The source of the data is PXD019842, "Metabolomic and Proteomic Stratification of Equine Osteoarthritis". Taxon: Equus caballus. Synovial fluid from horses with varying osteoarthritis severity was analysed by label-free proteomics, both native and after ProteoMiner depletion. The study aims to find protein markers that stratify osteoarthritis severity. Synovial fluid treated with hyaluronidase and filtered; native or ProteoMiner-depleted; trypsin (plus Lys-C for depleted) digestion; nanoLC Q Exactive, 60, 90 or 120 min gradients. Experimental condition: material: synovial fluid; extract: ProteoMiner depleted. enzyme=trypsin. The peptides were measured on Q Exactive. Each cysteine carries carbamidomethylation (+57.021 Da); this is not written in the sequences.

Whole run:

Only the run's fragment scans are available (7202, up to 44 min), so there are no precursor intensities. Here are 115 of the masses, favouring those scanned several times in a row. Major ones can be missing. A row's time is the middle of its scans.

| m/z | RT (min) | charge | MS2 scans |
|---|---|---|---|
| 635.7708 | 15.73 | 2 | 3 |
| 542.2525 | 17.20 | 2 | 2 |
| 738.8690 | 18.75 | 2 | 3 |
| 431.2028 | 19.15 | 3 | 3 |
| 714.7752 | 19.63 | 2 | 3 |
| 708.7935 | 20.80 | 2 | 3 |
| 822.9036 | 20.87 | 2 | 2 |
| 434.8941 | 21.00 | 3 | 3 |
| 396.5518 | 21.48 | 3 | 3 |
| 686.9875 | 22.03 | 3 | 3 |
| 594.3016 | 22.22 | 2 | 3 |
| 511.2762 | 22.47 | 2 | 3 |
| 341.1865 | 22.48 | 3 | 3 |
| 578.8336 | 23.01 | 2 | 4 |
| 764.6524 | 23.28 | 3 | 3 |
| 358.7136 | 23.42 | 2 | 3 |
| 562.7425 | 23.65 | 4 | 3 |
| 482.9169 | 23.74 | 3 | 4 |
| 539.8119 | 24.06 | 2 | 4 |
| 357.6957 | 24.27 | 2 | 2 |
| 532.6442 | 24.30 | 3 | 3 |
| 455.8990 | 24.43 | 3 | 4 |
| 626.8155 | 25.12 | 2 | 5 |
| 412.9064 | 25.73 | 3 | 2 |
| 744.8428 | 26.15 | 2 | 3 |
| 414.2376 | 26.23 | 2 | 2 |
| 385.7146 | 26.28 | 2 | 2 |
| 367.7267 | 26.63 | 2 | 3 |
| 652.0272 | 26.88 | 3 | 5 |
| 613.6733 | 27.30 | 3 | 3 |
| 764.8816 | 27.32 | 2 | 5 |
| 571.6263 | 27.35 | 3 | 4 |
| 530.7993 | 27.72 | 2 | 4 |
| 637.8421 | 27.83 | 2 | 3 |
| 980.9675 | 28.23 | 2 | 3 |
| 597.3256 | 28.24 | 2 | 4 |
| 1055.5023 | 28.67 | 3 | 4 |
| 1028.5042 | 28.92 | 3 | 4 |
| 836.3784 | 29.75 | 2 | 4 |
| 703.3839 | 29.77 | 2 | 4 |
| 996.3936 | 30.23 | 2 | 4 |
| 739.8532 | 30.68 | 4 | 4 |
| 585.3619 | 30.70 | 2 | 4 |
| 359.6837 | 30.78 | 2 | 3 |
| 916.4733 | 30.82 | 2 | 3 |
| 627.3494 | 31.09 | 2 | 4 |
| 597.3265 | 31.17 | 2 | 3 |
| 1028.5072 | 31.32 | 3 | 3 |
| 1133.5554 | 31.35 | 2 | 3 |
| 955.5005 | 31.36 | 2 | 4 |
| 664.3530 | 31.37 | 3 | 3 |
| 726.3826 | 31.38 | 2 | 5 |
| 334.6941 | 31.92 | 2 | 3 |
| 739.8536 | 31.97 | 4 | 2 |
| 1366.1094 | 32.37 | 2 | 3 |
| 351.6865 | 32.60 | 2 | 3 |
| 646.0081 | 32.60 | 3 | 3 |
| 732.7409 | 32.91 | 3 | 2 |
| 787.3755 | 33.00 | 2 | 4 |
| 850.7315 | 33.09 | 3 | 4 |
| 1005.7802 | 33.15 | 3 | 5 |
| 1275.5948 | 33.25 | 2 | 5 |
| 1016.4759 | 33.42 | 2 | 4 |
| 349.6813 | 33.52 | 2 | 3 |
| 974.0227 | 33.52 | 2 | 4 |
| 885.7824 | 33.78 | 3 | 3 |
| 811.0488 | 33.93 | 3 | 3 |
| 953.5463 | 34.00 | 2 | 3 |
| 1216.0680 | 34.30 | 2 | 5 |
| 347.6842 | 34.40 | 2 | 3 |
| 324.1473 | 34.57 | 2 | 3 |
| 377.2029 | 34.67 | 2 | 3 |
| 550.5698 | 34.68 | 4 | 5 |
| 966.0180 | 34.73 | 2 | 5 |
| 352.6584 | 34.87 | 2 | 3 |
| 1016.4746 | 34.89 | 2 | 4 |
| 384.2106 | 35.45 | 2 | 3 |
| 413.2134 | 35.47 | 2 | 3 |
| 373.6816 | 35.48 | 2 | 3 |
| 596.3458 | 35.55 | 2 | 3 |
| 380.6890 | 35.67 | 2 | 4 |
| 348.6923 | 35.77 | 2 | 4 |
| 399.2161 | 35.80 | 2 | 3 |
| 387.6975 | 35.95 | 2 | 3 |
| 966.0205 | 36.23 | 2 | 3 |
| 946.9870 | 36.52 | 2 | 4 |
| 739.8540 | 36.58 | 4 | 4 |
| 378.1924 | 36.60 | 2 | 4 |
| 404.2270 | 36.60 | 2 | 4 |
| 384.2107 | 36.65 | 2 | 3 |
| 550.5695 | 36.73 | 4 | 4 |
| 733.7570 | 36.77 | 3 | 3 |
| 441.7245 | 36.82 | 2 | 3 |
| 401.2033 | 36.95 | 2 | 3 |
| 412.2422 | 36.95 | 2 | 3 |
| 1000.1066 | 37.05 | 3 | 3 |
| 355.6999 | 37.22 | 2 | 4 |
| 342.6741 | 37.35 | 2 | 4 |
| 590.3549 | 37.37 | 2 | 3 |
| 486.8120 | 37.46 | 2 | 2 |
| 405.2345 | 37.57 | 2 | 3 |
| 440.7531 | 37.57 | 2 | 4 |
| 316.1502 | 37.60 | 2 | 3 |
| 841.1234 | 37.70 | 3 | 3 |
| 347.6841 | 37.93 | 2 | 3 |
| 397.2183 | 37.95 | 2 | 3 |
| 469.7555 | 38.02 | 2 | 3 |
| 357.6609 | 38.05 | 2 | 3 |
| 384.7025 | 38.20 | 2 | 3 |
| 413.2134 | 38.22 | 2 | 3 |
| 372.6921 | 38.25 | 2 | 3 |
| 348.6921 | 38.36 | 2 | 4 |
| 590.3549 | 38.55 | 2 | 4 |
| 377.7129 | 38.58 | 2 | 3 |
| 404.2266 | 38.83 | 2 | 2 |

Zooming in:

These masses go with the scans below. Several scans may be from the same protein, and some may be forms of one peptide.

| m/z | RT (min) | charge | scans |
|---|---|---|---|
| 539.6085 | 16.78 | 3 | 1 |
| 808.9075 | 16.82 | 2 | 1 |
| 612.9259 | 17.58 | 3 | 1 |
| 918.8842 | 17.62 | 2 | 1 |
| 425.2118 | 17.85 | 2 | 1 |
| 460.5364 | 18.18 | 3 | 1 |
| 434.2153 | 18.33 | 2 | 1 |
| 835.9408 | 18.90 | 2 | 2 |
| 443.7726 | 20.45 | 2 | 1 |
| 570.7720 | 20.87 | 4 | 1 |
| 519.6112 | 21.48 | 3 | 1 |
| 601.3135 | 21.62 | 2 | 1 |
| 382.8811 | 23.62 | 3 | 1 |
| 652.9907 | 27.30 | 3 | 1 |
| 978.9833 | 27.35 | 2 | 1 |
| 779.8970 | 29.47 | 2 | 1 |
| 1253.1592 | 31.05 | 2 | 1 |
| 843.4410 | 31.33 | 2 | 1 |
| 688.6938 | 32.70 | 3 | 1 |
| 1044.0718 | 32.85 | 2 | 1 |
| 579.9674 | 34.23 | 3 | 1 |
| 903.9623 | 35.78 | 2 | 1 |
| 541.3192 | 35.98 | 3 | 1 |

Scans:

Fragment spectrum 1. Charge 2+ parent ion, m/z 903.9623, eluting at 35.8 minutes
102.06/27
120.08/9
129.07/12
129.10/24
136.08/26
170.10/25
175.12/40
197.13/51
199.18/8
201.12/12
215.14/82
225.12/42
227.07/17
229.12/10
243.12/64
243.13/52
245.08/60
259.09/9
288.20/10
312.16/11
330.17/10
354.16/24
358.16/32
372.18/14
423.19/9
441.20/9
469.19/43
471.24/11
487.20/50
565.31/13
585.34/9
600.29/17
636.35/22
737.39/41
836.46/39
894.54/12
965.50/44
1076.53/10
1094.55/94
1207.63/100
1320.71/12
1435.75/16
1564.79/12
Matched peaks:
- y1, 175.12
- y2, 288.20
- y4, 565.31
- y5, 636.35
- y6, 737.39
- y7, 836.46
- y8, 965.50
- y9, 1094.55
- y10, 1207.63
- y11, 1320.71
- y12, 1435.75
- y13, 1564.79
- b2, 243.13
- b3, 372.18
- b4, 487.20
- b5, 600.29
- y9-H2O, 1076.53
- b2-H2O, 225.12
- b3-H2O, 354.16
- b4-H2O, 469.19
- a1, 102.06
- a2, 215.14
- internal-VT, 201.12
- internal-ED-H2O, 227.07
- internal-DI, 229.12
- internal-ED, 245.08
- internal-EE, 259.09
- internal-EVT-H2O, 312.16
- internal-EVT, 330.17
- internal-IED, 358.16
- internal-IEDI, 471.24
- imm. Y, 136.08
Proposed peptides:
1) EIEDIIEEVTANYIR: 0.99
Source protein: IQ motif containing GTPase activating protein 2 (IQGAP2, F6V6L8)

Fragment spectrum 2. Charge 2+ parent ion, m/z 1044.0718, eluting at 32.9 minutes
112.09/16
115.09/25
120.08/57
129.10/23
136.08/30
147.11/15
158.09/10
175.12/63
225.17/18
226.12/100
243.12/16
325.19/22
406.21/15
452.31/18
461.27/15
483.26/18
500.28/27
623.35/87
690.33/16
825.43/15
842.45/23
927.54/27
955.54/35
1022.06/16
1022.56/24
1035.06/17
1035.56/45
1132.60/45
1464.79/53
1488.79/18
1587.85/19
Matched peaks:
- y1, 175.12
- y5, 623.35
- y9, 1035.56
- y10, 1132.60
- y13, 1488.79
- y14, 1587.85
- b4, 500.28
- b7, 842.45
- b8, 955.54
- b13, 1464.79
- y1-NH3, 158.09
- y3-NH3, 406.21
- b4-NH3, 483.26
- b7-NH3, 825.43
- a8, 927.54
- precursor-H2O^2, 1035.06
- imm. R-NH3, 112.09
- imm. F, 120.08
Proposed peptides:
1) RITEVWGIPSPIDTVFTR: 0.90
Source protein: SMB domain-containing protein (F6VTD3)

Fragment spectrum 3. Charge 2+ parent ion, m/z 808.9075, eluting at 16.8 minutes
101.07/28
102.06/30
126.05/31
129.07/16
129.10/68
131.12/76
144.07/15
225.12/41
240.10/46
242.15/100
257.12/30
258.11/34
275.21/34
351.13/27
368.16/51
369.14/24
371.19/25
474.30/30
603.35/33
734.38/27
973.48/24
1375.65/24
Matched peaks:
- y2, 275.21
- y4, 474.30
- y5, 603.35
- y6, 734.38
- y11, 1375.65
- b2, 242.15
- b3, 371.19
- y1-H2O, 129.10
- y8-NH3, 973.48
- b2-NH3, 225.12
- internal-QE-H2O, 240.10
- internal-QQ, 257.12
- internal-QE, 258.11
- imm. Q, 101.07
- imm. E, 102.06
Proposed peptides:
1) LQEQQQQMEAQKK: 0.99
Source protein: Guanylate binding protein family member 6 (GBP6, A0A3Q2LTG3)

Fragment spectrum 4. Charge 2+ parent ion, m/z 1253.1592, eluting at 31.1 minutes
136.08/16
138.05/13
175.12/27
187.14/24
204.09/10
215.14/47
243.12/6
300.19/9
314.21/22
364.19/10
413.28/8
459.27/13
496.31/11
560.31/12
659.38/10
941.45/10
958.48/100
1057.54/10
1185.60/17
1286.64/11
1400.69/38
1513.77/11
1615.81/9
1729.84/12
Matched peaks:
- y1, 175.12
- y4, 459.27
- y8, 958.48
- y9, 1057.54
- y11, 1185.60
- y12, 1286.64
- y13, 1400.69
- y14, 1513.77
- y16, 1729.84
- b2, 215.14
- b3, 314.21
- b4, 413.28
- y8-NH3, 941.45
- b5-H2O, 496.31
- b6-H2O, 659.38
- a2, 187.14
- internal-VVT, 300.19
- internal-VTY, 364.19
- imm. Y, 136.08
Proposed peptides:
1) TLVVTYVDTINTGAVPCLENAVR: 0.99
Source protein: Guanylate binding protein family member 6 (GBP6, A0A3Q2LTG3)

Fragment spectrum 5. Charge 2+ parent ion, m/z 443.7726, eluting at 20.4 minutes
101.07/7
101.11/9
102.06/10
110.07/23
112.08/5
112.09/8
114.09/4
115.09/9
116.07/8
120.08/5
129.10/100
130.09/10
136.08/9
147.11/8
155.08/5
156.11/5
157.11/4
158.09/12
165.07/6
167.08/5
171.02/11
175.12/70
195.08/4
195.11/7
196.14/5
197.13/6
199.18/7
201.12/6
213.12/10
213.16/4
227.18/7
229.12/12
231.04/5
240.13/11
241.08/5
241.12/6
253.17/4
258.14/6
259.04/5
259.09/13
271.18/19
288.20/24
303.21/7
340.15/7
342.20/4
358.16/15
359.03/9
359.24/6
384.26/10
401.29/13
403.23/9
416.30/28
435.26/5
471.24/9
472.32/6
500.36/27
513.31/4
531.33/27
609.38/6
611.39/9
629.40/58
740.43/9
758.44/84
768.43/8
Matched peaks:
- y1, 175.12
- y2, 288.20
- y3, 401.29
- y4, 500.36
- y5, 629.40
- y6, 758.44
- b2, 258.14
- y1-H2O, 157.11
- y1-NH3, 158.09
- y2-NH3, 271.18
- y3-NH3, 384.26
- y5-H2O, 611.39
- y6-H2O, 740.43
- b2-H2O, 240.13
- b2-NH3, 241.12
- a1, 101.11
- precursor-NH3^2, 435.26
- internal-LI-CO, 199.18
- internal-EV-CO, 201.12
- internal-VL, 213.16
- internal-LI, 227.18
- internal-EV, 229.12
- internal-EE-H2O, 241.08
- internal-EE, 259.09
- internal-EEV-H2O, 340.15
- internal-EVL, 342.20
- internal-EEV, 358.16
- internal-EEVL, 471.24
- imm. E, 102.06
- imm. R-NH3, 112.09
Proposed peptides:
1) KEEVLIR: 0.99
Source protein: Coagulation factor XIII A chain (F13A1, F6UZI2)

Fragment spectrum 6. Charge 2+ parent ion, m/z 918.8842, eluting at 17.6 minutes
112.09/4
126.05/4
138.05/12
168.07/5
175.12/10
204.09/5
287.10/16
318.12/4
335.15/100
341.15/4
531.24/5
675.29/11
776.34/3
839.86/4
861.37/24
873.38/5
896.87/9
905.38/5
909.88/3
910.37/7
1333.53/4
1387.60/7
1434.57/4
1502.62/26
Matched peaks:
- y1, 175.12
- y2, 335.15
- y6, 675.29
- y7, 776.34
- y8, 905.38
- y9^2, 531.24
- y15^2, 861.37
- b3, 287.10
- b13, 1387.60
- b14, 1502.62
- y2-NH3, 318.12
- y11-NH3, 1333.53
- y12-NH3, 1434.57
- precursor-H2O^2, 909.88
- precursor-NH3^2, 910.37
- internal-PGAD, 341.15
- imm. R-NH3, 112.09
Proposed peptides:
1) DGNVTCERETPGADCR: 0.99
Source protein: Fascin (FSCN1, A0A3Q2LLZ6)

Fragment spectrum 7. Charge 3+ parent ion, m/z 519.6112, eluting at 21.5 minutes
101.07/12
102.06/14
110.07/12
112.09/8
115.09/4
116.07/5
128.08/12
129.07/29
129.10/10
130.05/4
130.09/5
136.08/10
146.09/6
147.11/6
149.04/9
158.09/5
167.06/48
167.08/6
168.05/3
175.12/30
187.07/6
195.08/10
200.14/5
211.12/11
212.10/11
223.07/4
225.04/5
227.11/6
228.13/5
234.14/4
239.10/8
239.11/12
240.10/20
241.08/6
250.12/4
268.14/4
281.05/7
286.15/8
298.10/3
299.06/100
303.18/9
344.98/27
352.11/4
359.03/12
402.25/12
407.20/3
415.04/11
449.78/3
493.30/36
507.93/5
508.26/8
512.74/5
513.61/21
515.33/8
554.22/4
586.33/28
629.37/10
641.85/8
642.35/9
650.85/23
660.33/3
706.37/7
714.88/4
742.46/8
Matched peaks:
- y1, 175.12
- y2, 303.18
- y3, 402.25
- y4, 515.33
- y5, 629.37
- y6, 742.46
- y7^2, 449.78
- y8^2, 493.30
- y10^2, 586.33
- y11^2, 650.85
- y12^2, 714.88
- y1-NH3, 158.09
- y2-NH3, 286.15
- y11-H2O^2, 641.85
- y12-NH3^2, 706.37
- b2-H2O, 239.11
- b2-NH3, 240.10
- b5-H2O, 554.22
- b9-H2O^2, 512.74
- a1, 101.07
- precursor-H2O^3, 513.61
- imm. E, 102.06
- imm. R-NH3, 112.09
- y11-H2O^2 M+1, 642.35
Proposed peptides:
1) QQEGESRLNLVQR: 0.99
Source protein: L-lactate dehydrogenase (LDHA, A0A9L0S7B8)

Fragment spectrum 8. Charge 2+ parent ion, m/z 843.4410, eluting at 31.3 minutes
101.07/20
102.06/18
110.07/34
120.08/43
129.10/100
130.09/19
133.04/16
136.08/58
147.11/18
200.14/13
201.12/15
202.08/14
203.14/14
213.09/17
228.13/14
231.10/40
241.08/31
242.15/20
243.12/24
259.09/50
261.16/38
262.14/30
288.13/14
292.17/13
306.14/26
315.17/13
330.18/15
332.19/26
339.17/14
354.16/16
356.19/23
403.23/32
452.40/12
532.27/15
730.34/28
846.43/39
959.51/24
Matched peaks:
- y1, 147.11
- y2, 261.16
- y3, 332.19
- y4, 403.23
- y5, 532.27
- y8, 846.43
- y9, 959.51
- b2, 259.09
- y1-H2O, 129.10
- y1-NH3, 130.09
- y3-NH3, 315.17
- b2-H2O, 241.08
- b3-H2O, 354.16
- a1, 102.06
- a2, 231.10
- internal-LQN, 356.19
- imm. Q, 101.07
Proposed peptides:
1) EELQNLINSLEAANK: 0.99
Source protein: COMM domain containing 8 (COMMD8, A0A9L0RAC3)

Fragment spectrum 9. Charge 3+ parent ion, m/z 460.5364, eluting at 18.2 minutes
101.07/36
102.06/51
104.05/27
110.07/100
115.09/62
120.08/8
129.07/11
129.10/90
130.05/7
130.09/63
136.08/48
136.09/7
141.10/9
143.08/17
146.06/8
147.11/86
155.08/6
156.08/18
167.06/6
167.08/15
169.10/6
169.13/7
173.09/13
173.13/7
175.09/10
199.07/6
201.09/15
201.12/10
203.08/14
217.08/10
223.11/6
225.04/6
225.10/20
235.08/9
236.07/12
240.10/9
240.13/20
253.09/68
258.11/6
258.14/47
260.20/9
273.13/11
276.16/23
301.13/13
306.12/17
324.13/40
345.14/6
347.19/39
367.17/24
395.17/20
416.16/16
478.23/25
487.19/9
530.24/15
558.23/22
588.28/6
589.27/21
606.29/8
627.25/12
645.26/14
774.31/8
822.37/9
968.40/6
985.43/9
Matched peaks:
- y1, 147.11
- y2, 276.16
- y3, 347.19
- y4, 478.23
- y5, 606.29
- y7, 822.37
- y8, 985.43
- b2, 143.08
- b3, 258.11
- b4, 395.17
- b5, 558.23
- b6, 645.26
- b7, 774.31
- y1-H2O, 129.10
- y1-NH3, 130.09
- y2-H2O, 258.14
- y5-H2O, 588.28
- y5-NH3, 589.27
- y8-NH3, 968.40
- b3-H2O, 240.10
- b6-H2O, 627.25
- a2, 115.09
- a4, 367.17
- a5, 530.24
- internal-AE-CO, 173.09
- internal-MA-CO, 175.09
- internal-SE-H2O, 199.07
- internal-AE, 201.09
- internal-MA, 203.08
- internal-SE, 217.08
- internal-DH-CO, 225.10
- internal-DH, 253.09
- internal-HY-CO, 273.13
- internal-HY, 301.13
- internal-ADH, 324.13
- internal-SEQ, 345.14
- internal-DHY, 416.16
- internal-ADHY, 487.19
- imm. Q, 101.07
- imm. E, 102.06
- imm. M, 104.05
- imm. H, 110.07
- imm. Y, 136.08
Proposed peptides:
1) AADHYSEQMAEK: 0.99
Source protein: Guanylate binding protein family member 6 (GBP6, A0A3Q2LTG3)

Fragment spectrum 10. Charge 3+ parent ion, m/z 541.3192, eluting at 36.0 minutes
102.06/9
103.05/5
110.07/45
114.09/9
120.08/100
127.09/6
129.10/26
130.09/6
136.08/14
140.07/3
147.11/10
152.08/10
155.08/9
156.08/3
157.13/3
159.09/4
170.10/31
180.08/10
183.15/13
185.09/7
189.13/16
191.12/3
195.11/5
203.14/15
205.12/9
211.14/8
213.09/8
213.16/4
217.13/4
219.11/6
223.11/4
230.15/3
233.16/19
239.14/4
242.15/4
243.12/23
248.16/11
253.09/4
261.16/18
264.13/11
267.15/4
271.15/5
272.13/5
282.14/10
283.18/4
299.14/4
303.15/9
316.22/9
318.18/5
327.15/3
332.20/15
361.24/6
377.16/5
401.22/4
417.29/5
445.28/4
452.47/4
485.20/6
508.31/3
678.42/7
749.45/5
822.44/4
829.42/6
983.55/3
Matched peaks:
- y1, 147.11
- y2, 248.16
- y3, 361.24
- y4, 508.31
- y6, 678.42
- y7, 749.45
- y9, 983.55
- b2, 261.16
- b3, 332.20
- b4, 445.28
- y1-H2O, 129.10
- y1-NH3, 130.09
- y2-H2O, 230.15
- a2, 233.16
- a4, 417.29
- internal-AGI, 242.15
- internal-PPS-H2O, 264.13
- internal-PPS, 282.14
- internal-GIF, 318.18
- imm. F, 120.08
Proposed peptides:
1) IFAIPPSFAGIFLTK: 0.99
Source protein: Ig mu chain C region (IGHM, A0A9L0S925)

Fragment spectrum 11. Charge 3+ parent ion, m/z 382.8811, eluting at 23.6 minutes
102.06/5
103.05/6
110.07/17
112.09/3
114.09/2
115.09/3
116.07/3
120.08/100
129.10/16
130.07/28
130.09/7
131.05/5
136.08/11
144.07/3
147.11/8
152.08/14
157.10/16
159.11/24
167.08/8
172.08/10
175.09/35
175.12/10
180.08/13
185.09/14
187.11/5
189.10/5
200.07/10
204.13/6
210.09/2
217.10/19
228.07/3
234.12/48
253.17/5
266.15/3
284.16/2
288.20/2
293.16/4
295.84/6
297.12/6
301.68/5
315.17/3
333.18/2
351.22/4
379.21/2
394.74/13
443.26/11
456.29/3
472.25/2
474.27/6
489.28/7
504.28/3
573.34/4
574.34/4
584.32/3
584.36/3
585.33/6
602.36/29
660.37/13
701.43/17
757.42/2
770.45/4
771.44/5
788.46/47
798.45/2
Matched peaks:
- y1, 147.11
- y2, 204.13
- y3, 333.18
- y4, 489.28
- y5, 602.36
- y5^2, 301.68
- y6, 701.43
- y6^2, 351.22
- y7, 788.46
- y7^2, 394.74
- y8^2, 443.26
- y8^3, 295.84
- b8^2, 472.25
- y1-H2O, 129.10
- y1-NH3, 130.09
- y2-NH3, 187.11
- y3-H2O, 315.17
- y5-NH3, 585.33
- y7-H2O, 770.45
- y7-NH3, 771.44
- a2, 234.12
- internal-PS-CO, 157.10
- internal-PS-H2O, 167.08
- internal-PS, 185.09
- internal-PSV-H2O, 266.15
- internal-PSV, 284.16
- internal-SVLR, 456.29
- imm. E, 102.06
- imm. R-NH3, 112.09
- imm. F, 120.08
Proposed peptides:
1) NFPSVLREGK: 0.99
Source protein: Ig mu chain C region (IGHM, A0A9L0S925)

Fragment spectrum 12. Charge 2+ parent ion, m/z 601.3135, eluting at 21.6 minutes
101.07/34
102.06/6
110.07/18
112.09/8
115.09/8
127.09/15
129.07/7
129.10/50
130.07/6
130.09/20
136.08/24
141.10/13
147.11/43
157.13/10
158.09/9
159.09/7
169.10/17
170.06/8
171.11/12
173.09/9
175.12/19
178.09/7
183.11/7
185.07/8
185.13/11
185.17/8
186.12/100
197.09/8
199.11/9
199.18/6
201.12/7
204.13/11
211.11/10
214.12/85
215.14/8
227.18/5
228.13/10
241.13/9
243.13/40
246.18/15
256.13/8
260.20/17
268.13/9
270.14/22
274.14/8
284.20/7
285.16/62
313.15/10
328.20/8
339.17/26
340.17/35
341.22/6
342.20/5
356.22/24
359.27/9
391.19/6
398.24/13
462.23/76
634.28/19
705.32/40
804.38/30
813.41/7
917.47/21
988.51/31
Matched peaks:
- y4, 462.23
- y6, 634.28
- y7, 705.32
- y8, 804.38
- y9, 917.47
- y10, 988.51
- b2, 214.12
- b3, 285.16
- b4, 398.24
- b2-NH3, 197.09
- b3-NH3, 268.13
- a2, 186.12
- internal-AG-CO, 101.07
- internal-AG, 129.07
- internal-AL-CO, 157.13
- internal-VA, 171.11
- internal-AL, 185.13
- internal-VAG, 228.13
- internal-VAL, 284.20
- internal-LVAG, 341.22
- imm. R-NH3, 112.09
Proposed peptides:
1) NVALVAGDTRDA: 0.99
Source protein: Extracellular matrix protein 1 (ECM1, F6QYS3)

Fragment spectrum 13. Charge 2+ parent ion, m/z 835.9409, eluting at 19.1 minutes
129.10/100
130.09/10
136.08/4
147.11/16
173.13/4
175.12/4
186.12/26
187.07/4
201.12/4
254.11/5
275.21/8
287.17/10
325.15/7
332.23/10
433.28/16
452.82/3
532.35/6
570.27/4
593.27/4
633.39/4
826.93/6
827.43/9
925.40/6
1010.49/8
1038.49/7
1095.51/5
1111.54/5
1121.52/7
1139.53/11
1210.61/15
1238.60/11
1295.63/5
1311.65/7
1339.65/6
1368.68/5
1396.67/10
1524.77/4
Matched peaks:
- y1, 147.11
- y2, 275.21
- y3, 332.23
- y4, 433.28
- y5, 532.35
- y6, 633.39
- b2, 187.07
- b5, 593.27
- b9, 925.40
- b10, 1038.49
- b11, 1139.53
- b11^2, 570.27
- b12, 1238.60
- b13, 1339.65
- b14, 1396.67
- b15, 1524.77
- y1-H2O, 129.10
- y1-NH3, 130.09
- b11-H2O, 1121.52
- a10, 1010.49
- a11, 1111.54
- a12, 1210.61
- a13, 1311.65
- a14, 1368.68
- precursor-H2O^2, 826.93
- precursor-NH3^2, 827.43
- internal-SI-CO, 173.13
- internal-GK, 186.12
- internal-SI, 201.12
- internal-TGK, 287.17
- imm. Y, 136.08
Proposed peptides:
1) GESYRGTSSITVTGKK: 0.99
Source protein: Plasminogen (PLG, A0A9L0SQ87)

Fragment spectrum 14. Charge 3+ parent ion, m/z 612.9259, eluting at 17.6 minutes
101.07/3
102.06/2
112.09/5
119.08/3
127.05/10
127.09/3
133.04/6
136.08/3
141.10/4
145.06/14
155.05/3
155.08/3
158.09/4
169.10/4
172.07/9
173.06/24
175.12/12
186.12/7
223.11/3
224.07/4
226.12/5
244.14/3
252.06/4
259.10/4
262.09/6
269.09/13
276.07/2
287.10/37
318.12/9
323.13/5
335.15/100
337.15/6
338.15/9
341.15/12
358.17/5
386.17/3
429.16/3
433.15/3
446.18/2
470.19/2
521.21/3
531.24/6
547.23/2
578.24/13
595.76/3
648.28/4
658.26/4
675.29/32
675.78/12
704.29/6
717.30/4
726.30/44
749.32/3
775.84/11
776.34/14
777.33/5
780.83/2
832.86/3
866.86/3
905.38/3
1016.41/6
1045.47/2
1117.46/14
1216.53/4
The same neutral mass as scan 6, in a different charge state and at about the same time. Shared peaks include that scan's b3, y1, y2, y6, y7, y8 and y9^2.
Matched peaks:
- y1, 175.12
- y2, 335.15
- y4, 521.21
- y5, 578.24
- y6, 675.29
- y6^2, 338.15
- y7, 776.34
- y8, 905.38
- y9^2, 531.24
- y10^2, 595.76
- y11^2, 675.78
- y12^2, 726.30
- y13^2, 775.84
- y14^2, 832.86
- b2, 173.06
- b3, 287.10
- b4, 386.17
- y1-NH3, 158.09
- y2-NH3, 318.12
- y3-NH3, 433.15
- y6-NH3, 658.26
- y12-H2O^2, 717.30
- b2-H2O, 155.05
- b3-H2O, 269.09
- b5-NH3, 470.19
- a2, 145.06
- a3, 259.10
- a4, 358.17
- internal-PG-CO, 127.09
- internal-PG, 155.08
- internal-GN, 172.07
- internal-PGA, 226.12
- internal-TC, 262.09
- internal-DC, 276.07
- internal-PGAD, 341.15
- internal-CER, 446.18
- internal-TCER, 547.23
- imm. E, 102.06
- imm. R-NH3, 112.09
- imm. C(cam), 133.04
Proposed peptides:
1) DGNVTCERETPGADCR: 0.99
Source protein: Fascin (FSCN1, A0A3Q2LLZ6)

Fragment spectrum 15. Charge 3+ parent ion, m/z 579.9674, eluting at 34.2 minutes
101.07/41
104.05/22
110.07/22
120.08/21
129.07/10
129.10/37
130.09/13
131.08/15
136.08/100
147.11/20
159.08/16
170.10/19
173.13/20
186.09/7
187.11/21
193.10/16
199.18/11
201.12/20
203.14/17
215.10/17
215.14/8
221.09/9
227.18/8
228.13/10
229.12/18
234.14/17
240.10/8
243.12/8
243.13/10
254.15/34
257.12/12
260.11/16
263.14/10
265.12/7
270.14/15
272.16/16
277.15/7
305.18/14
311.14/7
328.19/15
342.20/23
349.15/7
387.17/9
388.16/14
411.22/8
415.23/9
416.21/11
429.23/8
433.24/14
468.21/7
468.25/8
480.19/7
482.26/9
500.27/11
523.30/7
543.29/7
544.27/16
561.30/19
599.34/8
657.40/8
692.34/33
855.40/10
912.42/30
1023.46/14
Matched peaks:
- y1, 147.11
- y2, 234.14
- y3, 305.18
- y4, 433.24
- y5, 561.30
- y6, 692.34
- y7, 855.40
- y8, 912.42
- b2, 159.08
- b3, 272.16
- b5, 500.27
- b6, 599.34
- y1-H2O, 129.10
- y1-NH3, 130.09
- y4-H2O, 415.23
- y4-NH3, 416.21
- y5-H2O, 543.29
- y5-NH3, 544.27
- y9-NH3, 1023.46
- b3-H2O, 254.15
- b5-H2O, 482.26
- a2, 131.08
- internal-SL-CO, 173.13
- internal-QG, 186.09
- internal-DV-CO, 187.11
- internal-GY-CO, 193.10
- internal-LL-CO, 199.18
- internal-SL, 201.12
- internal-DV, 215.10
- internal-GY, 221.09
- internal-LL, 227.18
- internal-VQ, 228.13
- internal-LD, 229.12
- internal-QQ, 257.12
- internal-MQ, 260.11
- internal-LDV, 328.19
- internal-LLD, 342.20
- internal-QGY, 349.15
- internal-MQQ, 388.16
- internal-SLLD, 429.23
- internal-QGYM, 480.19
- imm. Q, 101.07
- imm. M, 104.05
- imm. Y, 136.08
Proposed peptides:
1) ASLLDVVQGYMQQASK: 0.99
Source protein: Apolipoprotein C-III (APOC3, P0DN28)

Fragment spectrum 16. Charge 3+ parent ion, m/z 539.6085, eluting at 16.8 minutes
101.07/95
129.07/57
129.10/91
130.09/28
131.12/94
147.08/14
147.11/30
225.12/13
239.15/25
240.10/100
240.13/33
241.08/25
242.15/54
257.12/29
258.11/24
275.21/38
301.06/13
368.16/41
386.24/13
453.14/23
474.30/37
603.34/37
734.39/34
The same neutral mass as scan 3, at another charge and at about the same time. The peaks in common include scan 3's b2, y2, y4, y5 and y6.
Matched peaks:
- y1, 147.11
- y2, 275.21
- y4, 474.30
- y5, 603.34
- y6, 734.39
- b2, 242.15
- y1-H2O, 129.10
- y1-NH3, 130.09
- y3-NH3, 386.24
- b2-NH3, 225.12
- imm. Q, 101.07
Proposed peptides:
1) LQEQQQQMEAQKK: 0.99
Source protein: Guanylate binding protein family member 6 (GBP6, A0A3Q2LTG3)

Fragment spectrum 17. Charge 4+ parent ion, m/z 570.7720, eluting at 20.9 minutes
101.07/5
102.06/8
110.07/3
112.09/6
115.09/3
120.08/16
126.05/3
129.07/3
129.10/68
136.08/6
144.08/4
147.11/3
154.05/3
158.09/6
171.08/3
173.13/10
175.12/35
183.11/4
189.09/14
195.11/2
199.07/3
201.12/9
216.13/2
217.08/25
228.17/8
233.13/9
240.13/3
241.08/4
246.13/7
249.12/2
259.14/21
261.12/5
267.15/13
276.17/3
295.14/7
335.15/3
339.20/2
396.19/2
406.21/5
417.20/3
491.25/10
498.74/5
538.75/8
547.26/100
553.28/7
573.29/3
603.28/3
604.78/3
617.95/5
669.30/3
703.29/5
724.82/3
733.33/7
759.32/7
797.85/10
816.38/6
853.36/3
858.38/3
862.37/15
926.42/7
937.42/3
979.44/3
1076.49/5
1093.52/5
Matched peaks:
- y1, 175.12
- y2, 335.15
- y3, 491.25
- y3^2, 246.13
- y6^2, 417.20
- y7^2, 498.74
- y8, 1093.52
- y8^2, 547.26
- y9^2, 604.78
- y10^2, 669.30
- y11^2, 733.33
- y12^2, 797.85
- y13^2, 862.37
- y14^2, 926.42
- y14^3, 617.95
- b2, 201.12
- y1-NH3, 158.09
- y5-NH3, 703.29
- y6-NH3, 816.38
- y7-NH3, 979.44
- y8-NH3, 1076.49
- y8-NH3^2, 538.75
- y11-NH3^2, 724.82
- y13-H2O^2, 853.36
- b2-H2O, 183.11
- a2, 173.13
- internal-SE-CO, 189.09
- internal-SE-H2O, 199.07
- internal-SE, 217.08
- internal-VK, 228.17
- internal-PY-CO, 233.13
- internal-PY, 261.12
- internal-PYLND, 603.28
- imm. Q, 101.07
- imm. E, 102.06
- imm. R-NH3, 112.09
- imm. Y, 136.08
Proposed peptides:
1) ISEVKEEQEDPYLNDRCR: 0.99
Source protein: Fibulin-1 (FBLN1, A0A3Q2GXX5)

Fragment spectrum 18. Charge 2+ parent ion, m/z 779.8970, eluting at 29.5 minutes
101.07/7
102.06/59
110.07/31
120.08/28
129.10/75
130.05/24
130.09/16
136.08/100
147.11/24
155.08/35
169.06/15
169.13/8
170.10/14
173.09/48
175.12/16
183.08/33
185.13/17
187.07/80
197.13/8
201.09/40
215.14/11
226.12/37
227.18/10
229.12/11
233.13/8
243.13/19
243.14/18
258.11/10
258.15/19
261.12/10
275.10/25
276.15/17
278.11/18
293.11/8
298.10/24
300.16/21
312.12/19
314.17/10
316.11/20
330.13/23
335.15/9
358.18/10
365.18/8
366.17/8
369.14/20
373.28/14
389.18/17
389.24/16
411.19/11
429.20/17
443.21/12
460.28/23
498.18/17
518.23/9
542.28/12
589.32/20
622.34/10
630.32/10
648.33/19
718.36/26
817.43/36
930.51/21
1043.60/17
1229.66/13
Matched peaks:
- y1, 147.11
- y2, 276.15
- y3, 389.24
- y4, 460.28
- y5, 589.32
- y6, 718.36
- y7, 817.43
- y8, 930.51
- y9, 1043.60
- y11, 1229.66
- b2, 201.09
- b3, 330.13
- y1-H2O, 129.10
- y1-NH3, 130.09
- y2-H2O, 258.15
- b2-H2O, 183.08
- b3-H2O, 312.12
- b4-H2O, 369.14
- b5-H2O, 498.18
- a1, 102.06
- a2, 173.09
- internal-AEG, 258.11
- internal-EGE-H2O, 298.10
- internal-GEL, 300.16
- internal-EAL, 314.17
- internal-EGE, 316.11
- internal-EGEL, 429.20
- internal-EEAL, 443.21
Proposed peptides:
1) EAEGELLVEEALEK: 0.99
Source protein: Interferon induced protein with tetratricopeptide repeats 3 (IFIT3, F6RN56)

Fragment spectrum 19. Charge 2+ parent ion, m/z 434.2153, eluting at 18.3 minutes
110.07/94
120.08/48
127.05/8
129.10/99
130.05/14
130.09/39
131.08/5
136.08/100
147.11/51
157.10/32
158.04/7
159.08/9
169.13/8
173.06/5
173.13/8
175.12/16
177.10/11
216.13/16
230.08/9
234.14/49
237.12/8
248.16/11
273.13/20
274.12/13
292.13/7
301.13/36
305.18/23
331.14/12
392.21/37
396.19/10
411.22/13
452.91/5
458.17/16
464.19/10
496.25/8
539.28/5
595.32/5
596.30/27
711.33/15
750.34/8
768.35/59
Matched peaks:
- y1, 147.11
- y2, 234.14
- y3, 305.18
- y4, 392.21
- y5, 539.28
- y6, 596.30
- y7, 711.33
- y8, 768.35
- b2, 157.10
- y1-NH3, 130.09
- y2-H2O, 216.13
- y8-H2O, 750.34
- a2, 129.10
- internal-SA-CO, 131.08
- internal-SA, 159.08
- internal-GD, 173.06
- internal-GDG, 230.08
- internal-GFS-H2O, 274.12
- internal-GFS, 292.13
- imm. F, 120.08
Proposed peptides:
1) VGDGFSASK: 0.99
Source protein: Interferon-induced very large GTPase 1-like protein (GVIN1, L7MRH6)

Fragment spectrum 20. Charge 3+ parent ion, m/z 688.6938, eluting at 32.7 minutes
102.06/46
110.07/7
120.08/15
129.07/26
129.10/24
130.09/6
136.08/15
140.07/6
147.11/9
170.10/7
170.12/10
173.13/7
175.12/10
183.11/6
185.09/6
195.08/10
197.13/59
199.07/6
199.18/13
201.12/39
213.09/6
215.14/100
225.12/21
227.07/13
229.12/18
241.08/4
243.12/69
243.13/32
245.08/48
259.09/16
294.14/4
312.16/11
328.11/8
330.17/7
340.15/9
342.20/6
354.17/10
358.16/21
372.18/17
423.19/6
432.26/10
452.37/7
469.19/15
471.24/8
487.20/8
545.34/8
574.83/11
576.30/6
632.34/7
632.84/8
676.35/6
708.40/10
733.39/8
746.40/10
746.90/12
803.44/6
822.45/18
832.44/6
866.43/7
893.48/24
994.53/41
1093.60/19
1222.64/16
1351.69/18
Relative to scan 1, this peptide measures about 257.15 Da heavier. Recurring here: scan 1's b2, b3 and b4. Moved by the same mass: that scan's y1 to 432.26 (y3 here), y2 to 545.34 (y4 here), y4 to 822.45 (y6 here), y5 to 893.48 (y7 here), y6 to 994.53 (y8 here).
Matched peaks:
- y1, 147.11
- y3, 432.26
- y4, 545.34
- y5, 708.40
- y6, 822.45
- y7, 893.48
- y8, 994.53
- y9, 1093.60
- y10, 1222.64
- y11, 1351.69
- y11^2, 676.35
- b2, 243.13
- b3, 372.18
- b4, 487.20
- y1-H2O, 129.10
- y1-NH3, 130.09
- b2-H2O, 225.12
- b3-H2O, 354.17
- b4-H2O, 469.19
- a1, 102.06
- a2, 215.14
- internal-VT-CO, 173.13
- internal-VT-H2O, 183.11
- internal-VT, 201.12
- internal-ED-H2O, 227.07
- internal-DI, 229.12
- internal-EE-H2O, 241.08
- internal-ED, 245.08
- internal-EE, 259.09
- internal-EVT-H2O, 312.16
- internal-EVT, 330.17
- internal-IED-H2O, 340.15
- internal-DII, 342.20
- internal-IED, 358.16
- internal-IEDI, 471.24
- imm. Y, 136.08
Proposed peptides:
1) EIEDIIEEVTANYIREK: 0.90
Source protein: IQ motif containing GTPase activating protein 2 (IQGAP2, F6V6L8)

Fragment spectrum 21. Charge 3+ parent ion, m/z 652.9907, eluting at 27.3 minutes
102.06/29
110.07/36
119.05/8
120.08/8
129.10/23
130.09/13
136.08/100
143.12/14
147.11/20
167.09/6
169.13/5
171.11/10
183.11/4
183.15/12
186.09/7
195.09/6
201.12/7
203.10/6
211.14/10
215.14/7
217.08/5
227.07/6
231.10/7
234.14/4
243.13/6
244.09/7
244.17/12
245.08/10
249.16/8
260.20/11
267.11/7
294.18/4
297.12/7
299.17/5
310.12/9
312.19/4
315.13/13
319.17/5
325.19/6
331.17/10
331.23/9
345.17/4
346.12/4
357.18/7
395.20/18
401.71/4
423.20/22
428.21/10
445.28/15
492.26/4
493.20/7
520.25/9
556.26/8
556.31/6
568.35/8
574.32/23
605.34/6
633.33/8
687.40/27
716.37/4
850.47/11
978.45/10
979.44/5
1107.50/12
Matched peaks:
- y1, 147.11
- y2, 260.20
- y3, 331.23
- y4, 445.28
- y5, 574.32
- y6, 687.40
- y7, 850.47
- b4, 423.20
- b5, 520.25
- b6, 633.33
- b9, 978.45
- b10, 1107.50
- y1-H2O, 129.10
- y1-NH3, 130.09
- y5-H2O, 556.31
- b7-H2O, 716.37
- a2, 201.12
- a4, 395.20
- a5, 492.26
- a6, 605.34
- internal-GH-CO, 167.09
- internal-PI-CO, 183.15
- internal-NA, 186.09
- internal-GH, 195.09
- internal-TE-CO, 203.10
- internal-PI, 211.14
- internal-IT, 215.14
- internal-ED-CO, 217.08
- internal-ED-H2O, 227.07
- internal-TE, 231.10
- internal-LE, 243.13
- internal-EN, 244.09
- internal-ED, 245.08
- internal-PIT-H2O, 294.18
- internal-ENA-H2O, 297.12
- internal-NAL, 299.17
- internal-DGH, 310.12
- internal-PIT, 312.19
- internal-ENA, 315.13
- internal-TED, 346.12
- internal-LEN, 357.18
- internal-LENA, 428.21
- internal-PITED, 556.26
- imm. E, 102.06
- imm. H, 110.07
- imm. Y, 136.08
Proposed peptides:
1) LDGHPITEDEYLENALK: 0.99
Source protein: Guanylate binding protein family member 6 (GBP6, A0A3Q2LTG3)

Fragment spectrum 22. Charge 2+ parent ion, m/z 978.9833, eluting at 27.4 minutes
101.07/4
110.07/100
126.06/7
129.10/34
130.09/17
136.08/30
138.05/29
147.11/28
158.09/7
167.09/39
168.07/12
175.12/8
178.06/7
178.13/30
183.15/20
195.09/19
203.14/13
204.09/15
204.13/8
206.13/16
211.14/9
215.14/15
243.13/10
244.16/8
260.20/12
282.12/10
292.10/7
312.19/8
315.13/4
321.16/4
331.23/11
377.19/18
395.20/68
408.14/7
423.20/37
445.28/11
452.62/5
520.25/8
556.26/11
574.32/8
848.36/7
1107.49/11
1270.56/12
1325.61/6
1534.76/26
Same neutral mass as scan 21, in a different charge state and at about the same time. Shared peaks include scan 21's b4, b5, b10, y1, y2, y3, y4 and y5.
Matched peaks:
- y1, 147.11
- y2, 260.20
- y3, 331.23
- y4, 445.28
- y5, 574.32
- y13, 1534.76
- b4, 423.20
- b5, 520.25
- b10, 1107.49
- b11, 1270.56
- y1-H2O, 129.10
- y1-NH3, 130.09
- a4, 395.20
- internal-PIT, 312.19
- internal-ENA, 315.13
- internal-DEY, 408.14
- internal-PITED, 556.26
- imm. H, 110.07
- imm. Y, 136.08
Proposed peptides:
1) LDGHPITEDEYLENALK: 0.99
Source protein: Guanylate binding protein family member 6 (GBP6, A0A3Q2LTG3)

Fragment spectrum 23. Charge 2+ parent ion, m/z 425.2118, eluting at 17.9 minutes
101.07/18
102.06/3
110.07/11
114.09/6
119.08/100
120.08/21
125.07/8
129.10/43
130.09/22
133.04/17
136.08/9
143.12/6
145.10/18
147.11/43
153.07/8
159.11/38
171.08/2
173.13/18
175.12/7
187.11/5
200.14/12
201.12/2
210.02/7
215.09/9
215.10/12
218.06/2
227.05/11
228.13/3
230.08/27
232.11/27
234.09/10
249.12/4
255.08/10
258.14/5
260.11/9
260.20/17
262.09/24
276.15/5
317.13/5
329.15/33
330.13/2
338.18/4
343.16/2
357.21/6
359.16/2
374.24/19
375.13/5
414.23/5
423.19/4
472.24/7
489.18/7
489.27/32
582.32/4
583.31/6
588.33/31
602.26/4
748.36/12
Matched peaks:
- y1, 147.11
- y2, 260.20
- y3, 374.24
- y4, 489.27
- y5, 588.33
- y6, 748.36
- b2, 262.09
- y1-H2O, 129.10
- y1-NH3, 130.09
- y3-NH3, 357.21
- y4-NH3, 472.24
- a2, 234.09
- internal-VDN, 329.15
- internal-DNL, 343.16
- internal-CVD, 375.13
- internal-CVDN, 489.18
- imm. C(cam), 133.04
Proposed peptides:
1) TCVDNLK: 0.99
Source protein: IQ motif containing GTPase activating protein 2 (IQGAP2, F6V6L8)

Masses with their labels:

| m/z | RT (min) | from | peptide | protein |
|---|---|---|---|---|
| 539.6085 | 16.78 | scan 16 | LQEQQQQMEAQKK | GBP6 |
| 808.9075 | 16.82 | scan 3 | LQEQQQQMEAQKK | GBP6 |
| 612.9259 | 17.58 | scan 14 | DGNVTCERETPGADCR | FSCN1 |
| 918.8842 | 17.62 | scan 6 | DGNVTCERETPGADCR | FSCN1 |
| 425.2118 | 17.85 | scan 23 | TCVDNLK | IQGAP2 |
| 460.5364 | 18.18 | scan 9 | AADHYSEQMAEK | GBP6 |
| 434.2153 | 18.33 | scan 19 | VGDGFSASK | GVIN1 |
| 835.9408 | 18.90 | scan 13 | GESYRGTSSITVTGKK | PLG |
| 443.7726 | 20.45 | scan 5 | KEEVLIR | F13A1 |
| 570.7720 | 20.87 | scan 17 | ISEVKEEQEDPYLNDRCR | FBLN1 |
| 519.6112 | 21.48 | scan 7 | QQEGESRLNLVQR | LDHA |
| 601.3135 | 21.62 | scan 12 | NVALVAGDTRDA | ECM1 |
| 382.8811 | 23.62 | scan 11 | NFPSVLREGK | IGHM |
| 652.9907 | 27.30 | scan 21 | LDGHPITEDEYLENALK | GBP6 |
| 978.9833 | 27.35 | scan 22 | LDGHPITEDEYLENALK | GBP6 |
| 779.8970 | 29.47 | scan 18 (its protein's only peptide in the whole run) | EAEGELLVEEALEK | IFIT3 (rests on one peptide) |
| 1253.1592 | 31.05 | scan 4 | TLVVTYVDTINTGAVPCLENAVR | GBP6 |
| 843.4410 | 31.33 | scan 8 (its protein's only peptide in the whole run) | EELQNLINSLEAANK | COMMD8 (rests on one peptide) |
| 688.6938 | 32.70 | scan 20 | EIEDIIEEVTANYIREK | IQGAP2 |
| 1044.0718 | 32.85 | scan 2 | RITEVWGIPSPIDTVFTR | SMB domain-containing protein (F6VTD3) |
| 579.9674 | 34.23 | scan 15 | ASLLDVVQGYMQQASK | APOC3 |
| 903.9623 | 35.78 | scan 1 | EIEDIIEEVTANYIR | IQGAP2 |
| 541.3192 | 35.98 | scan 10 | IFAIPPSFAGIFLTK | IGHM |

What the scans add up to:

- Scans 1, 20 and 23: 3 peptides of IQ motif containing GTPase activating protein 2 (IQGAP2, F6V6L8). These scans cover residues 638-654 and 1447-1453 of its 1574 residues.
- Scans 3, 4, 9, 16, 21 and 22: 4 peptides of Guanylate binding protein family member 6 (GBP6, A0A3Q2LTG3). These scans cover residues 189-205, 294-316, 330-341 and 509-521 of its 629 residues.
- Scans 10 and 11: 2 peptides of Ig mu chain C region (IGHM, A0A9L0S925). These scans cover residues 125-134 and 290-304 of its 519 residues.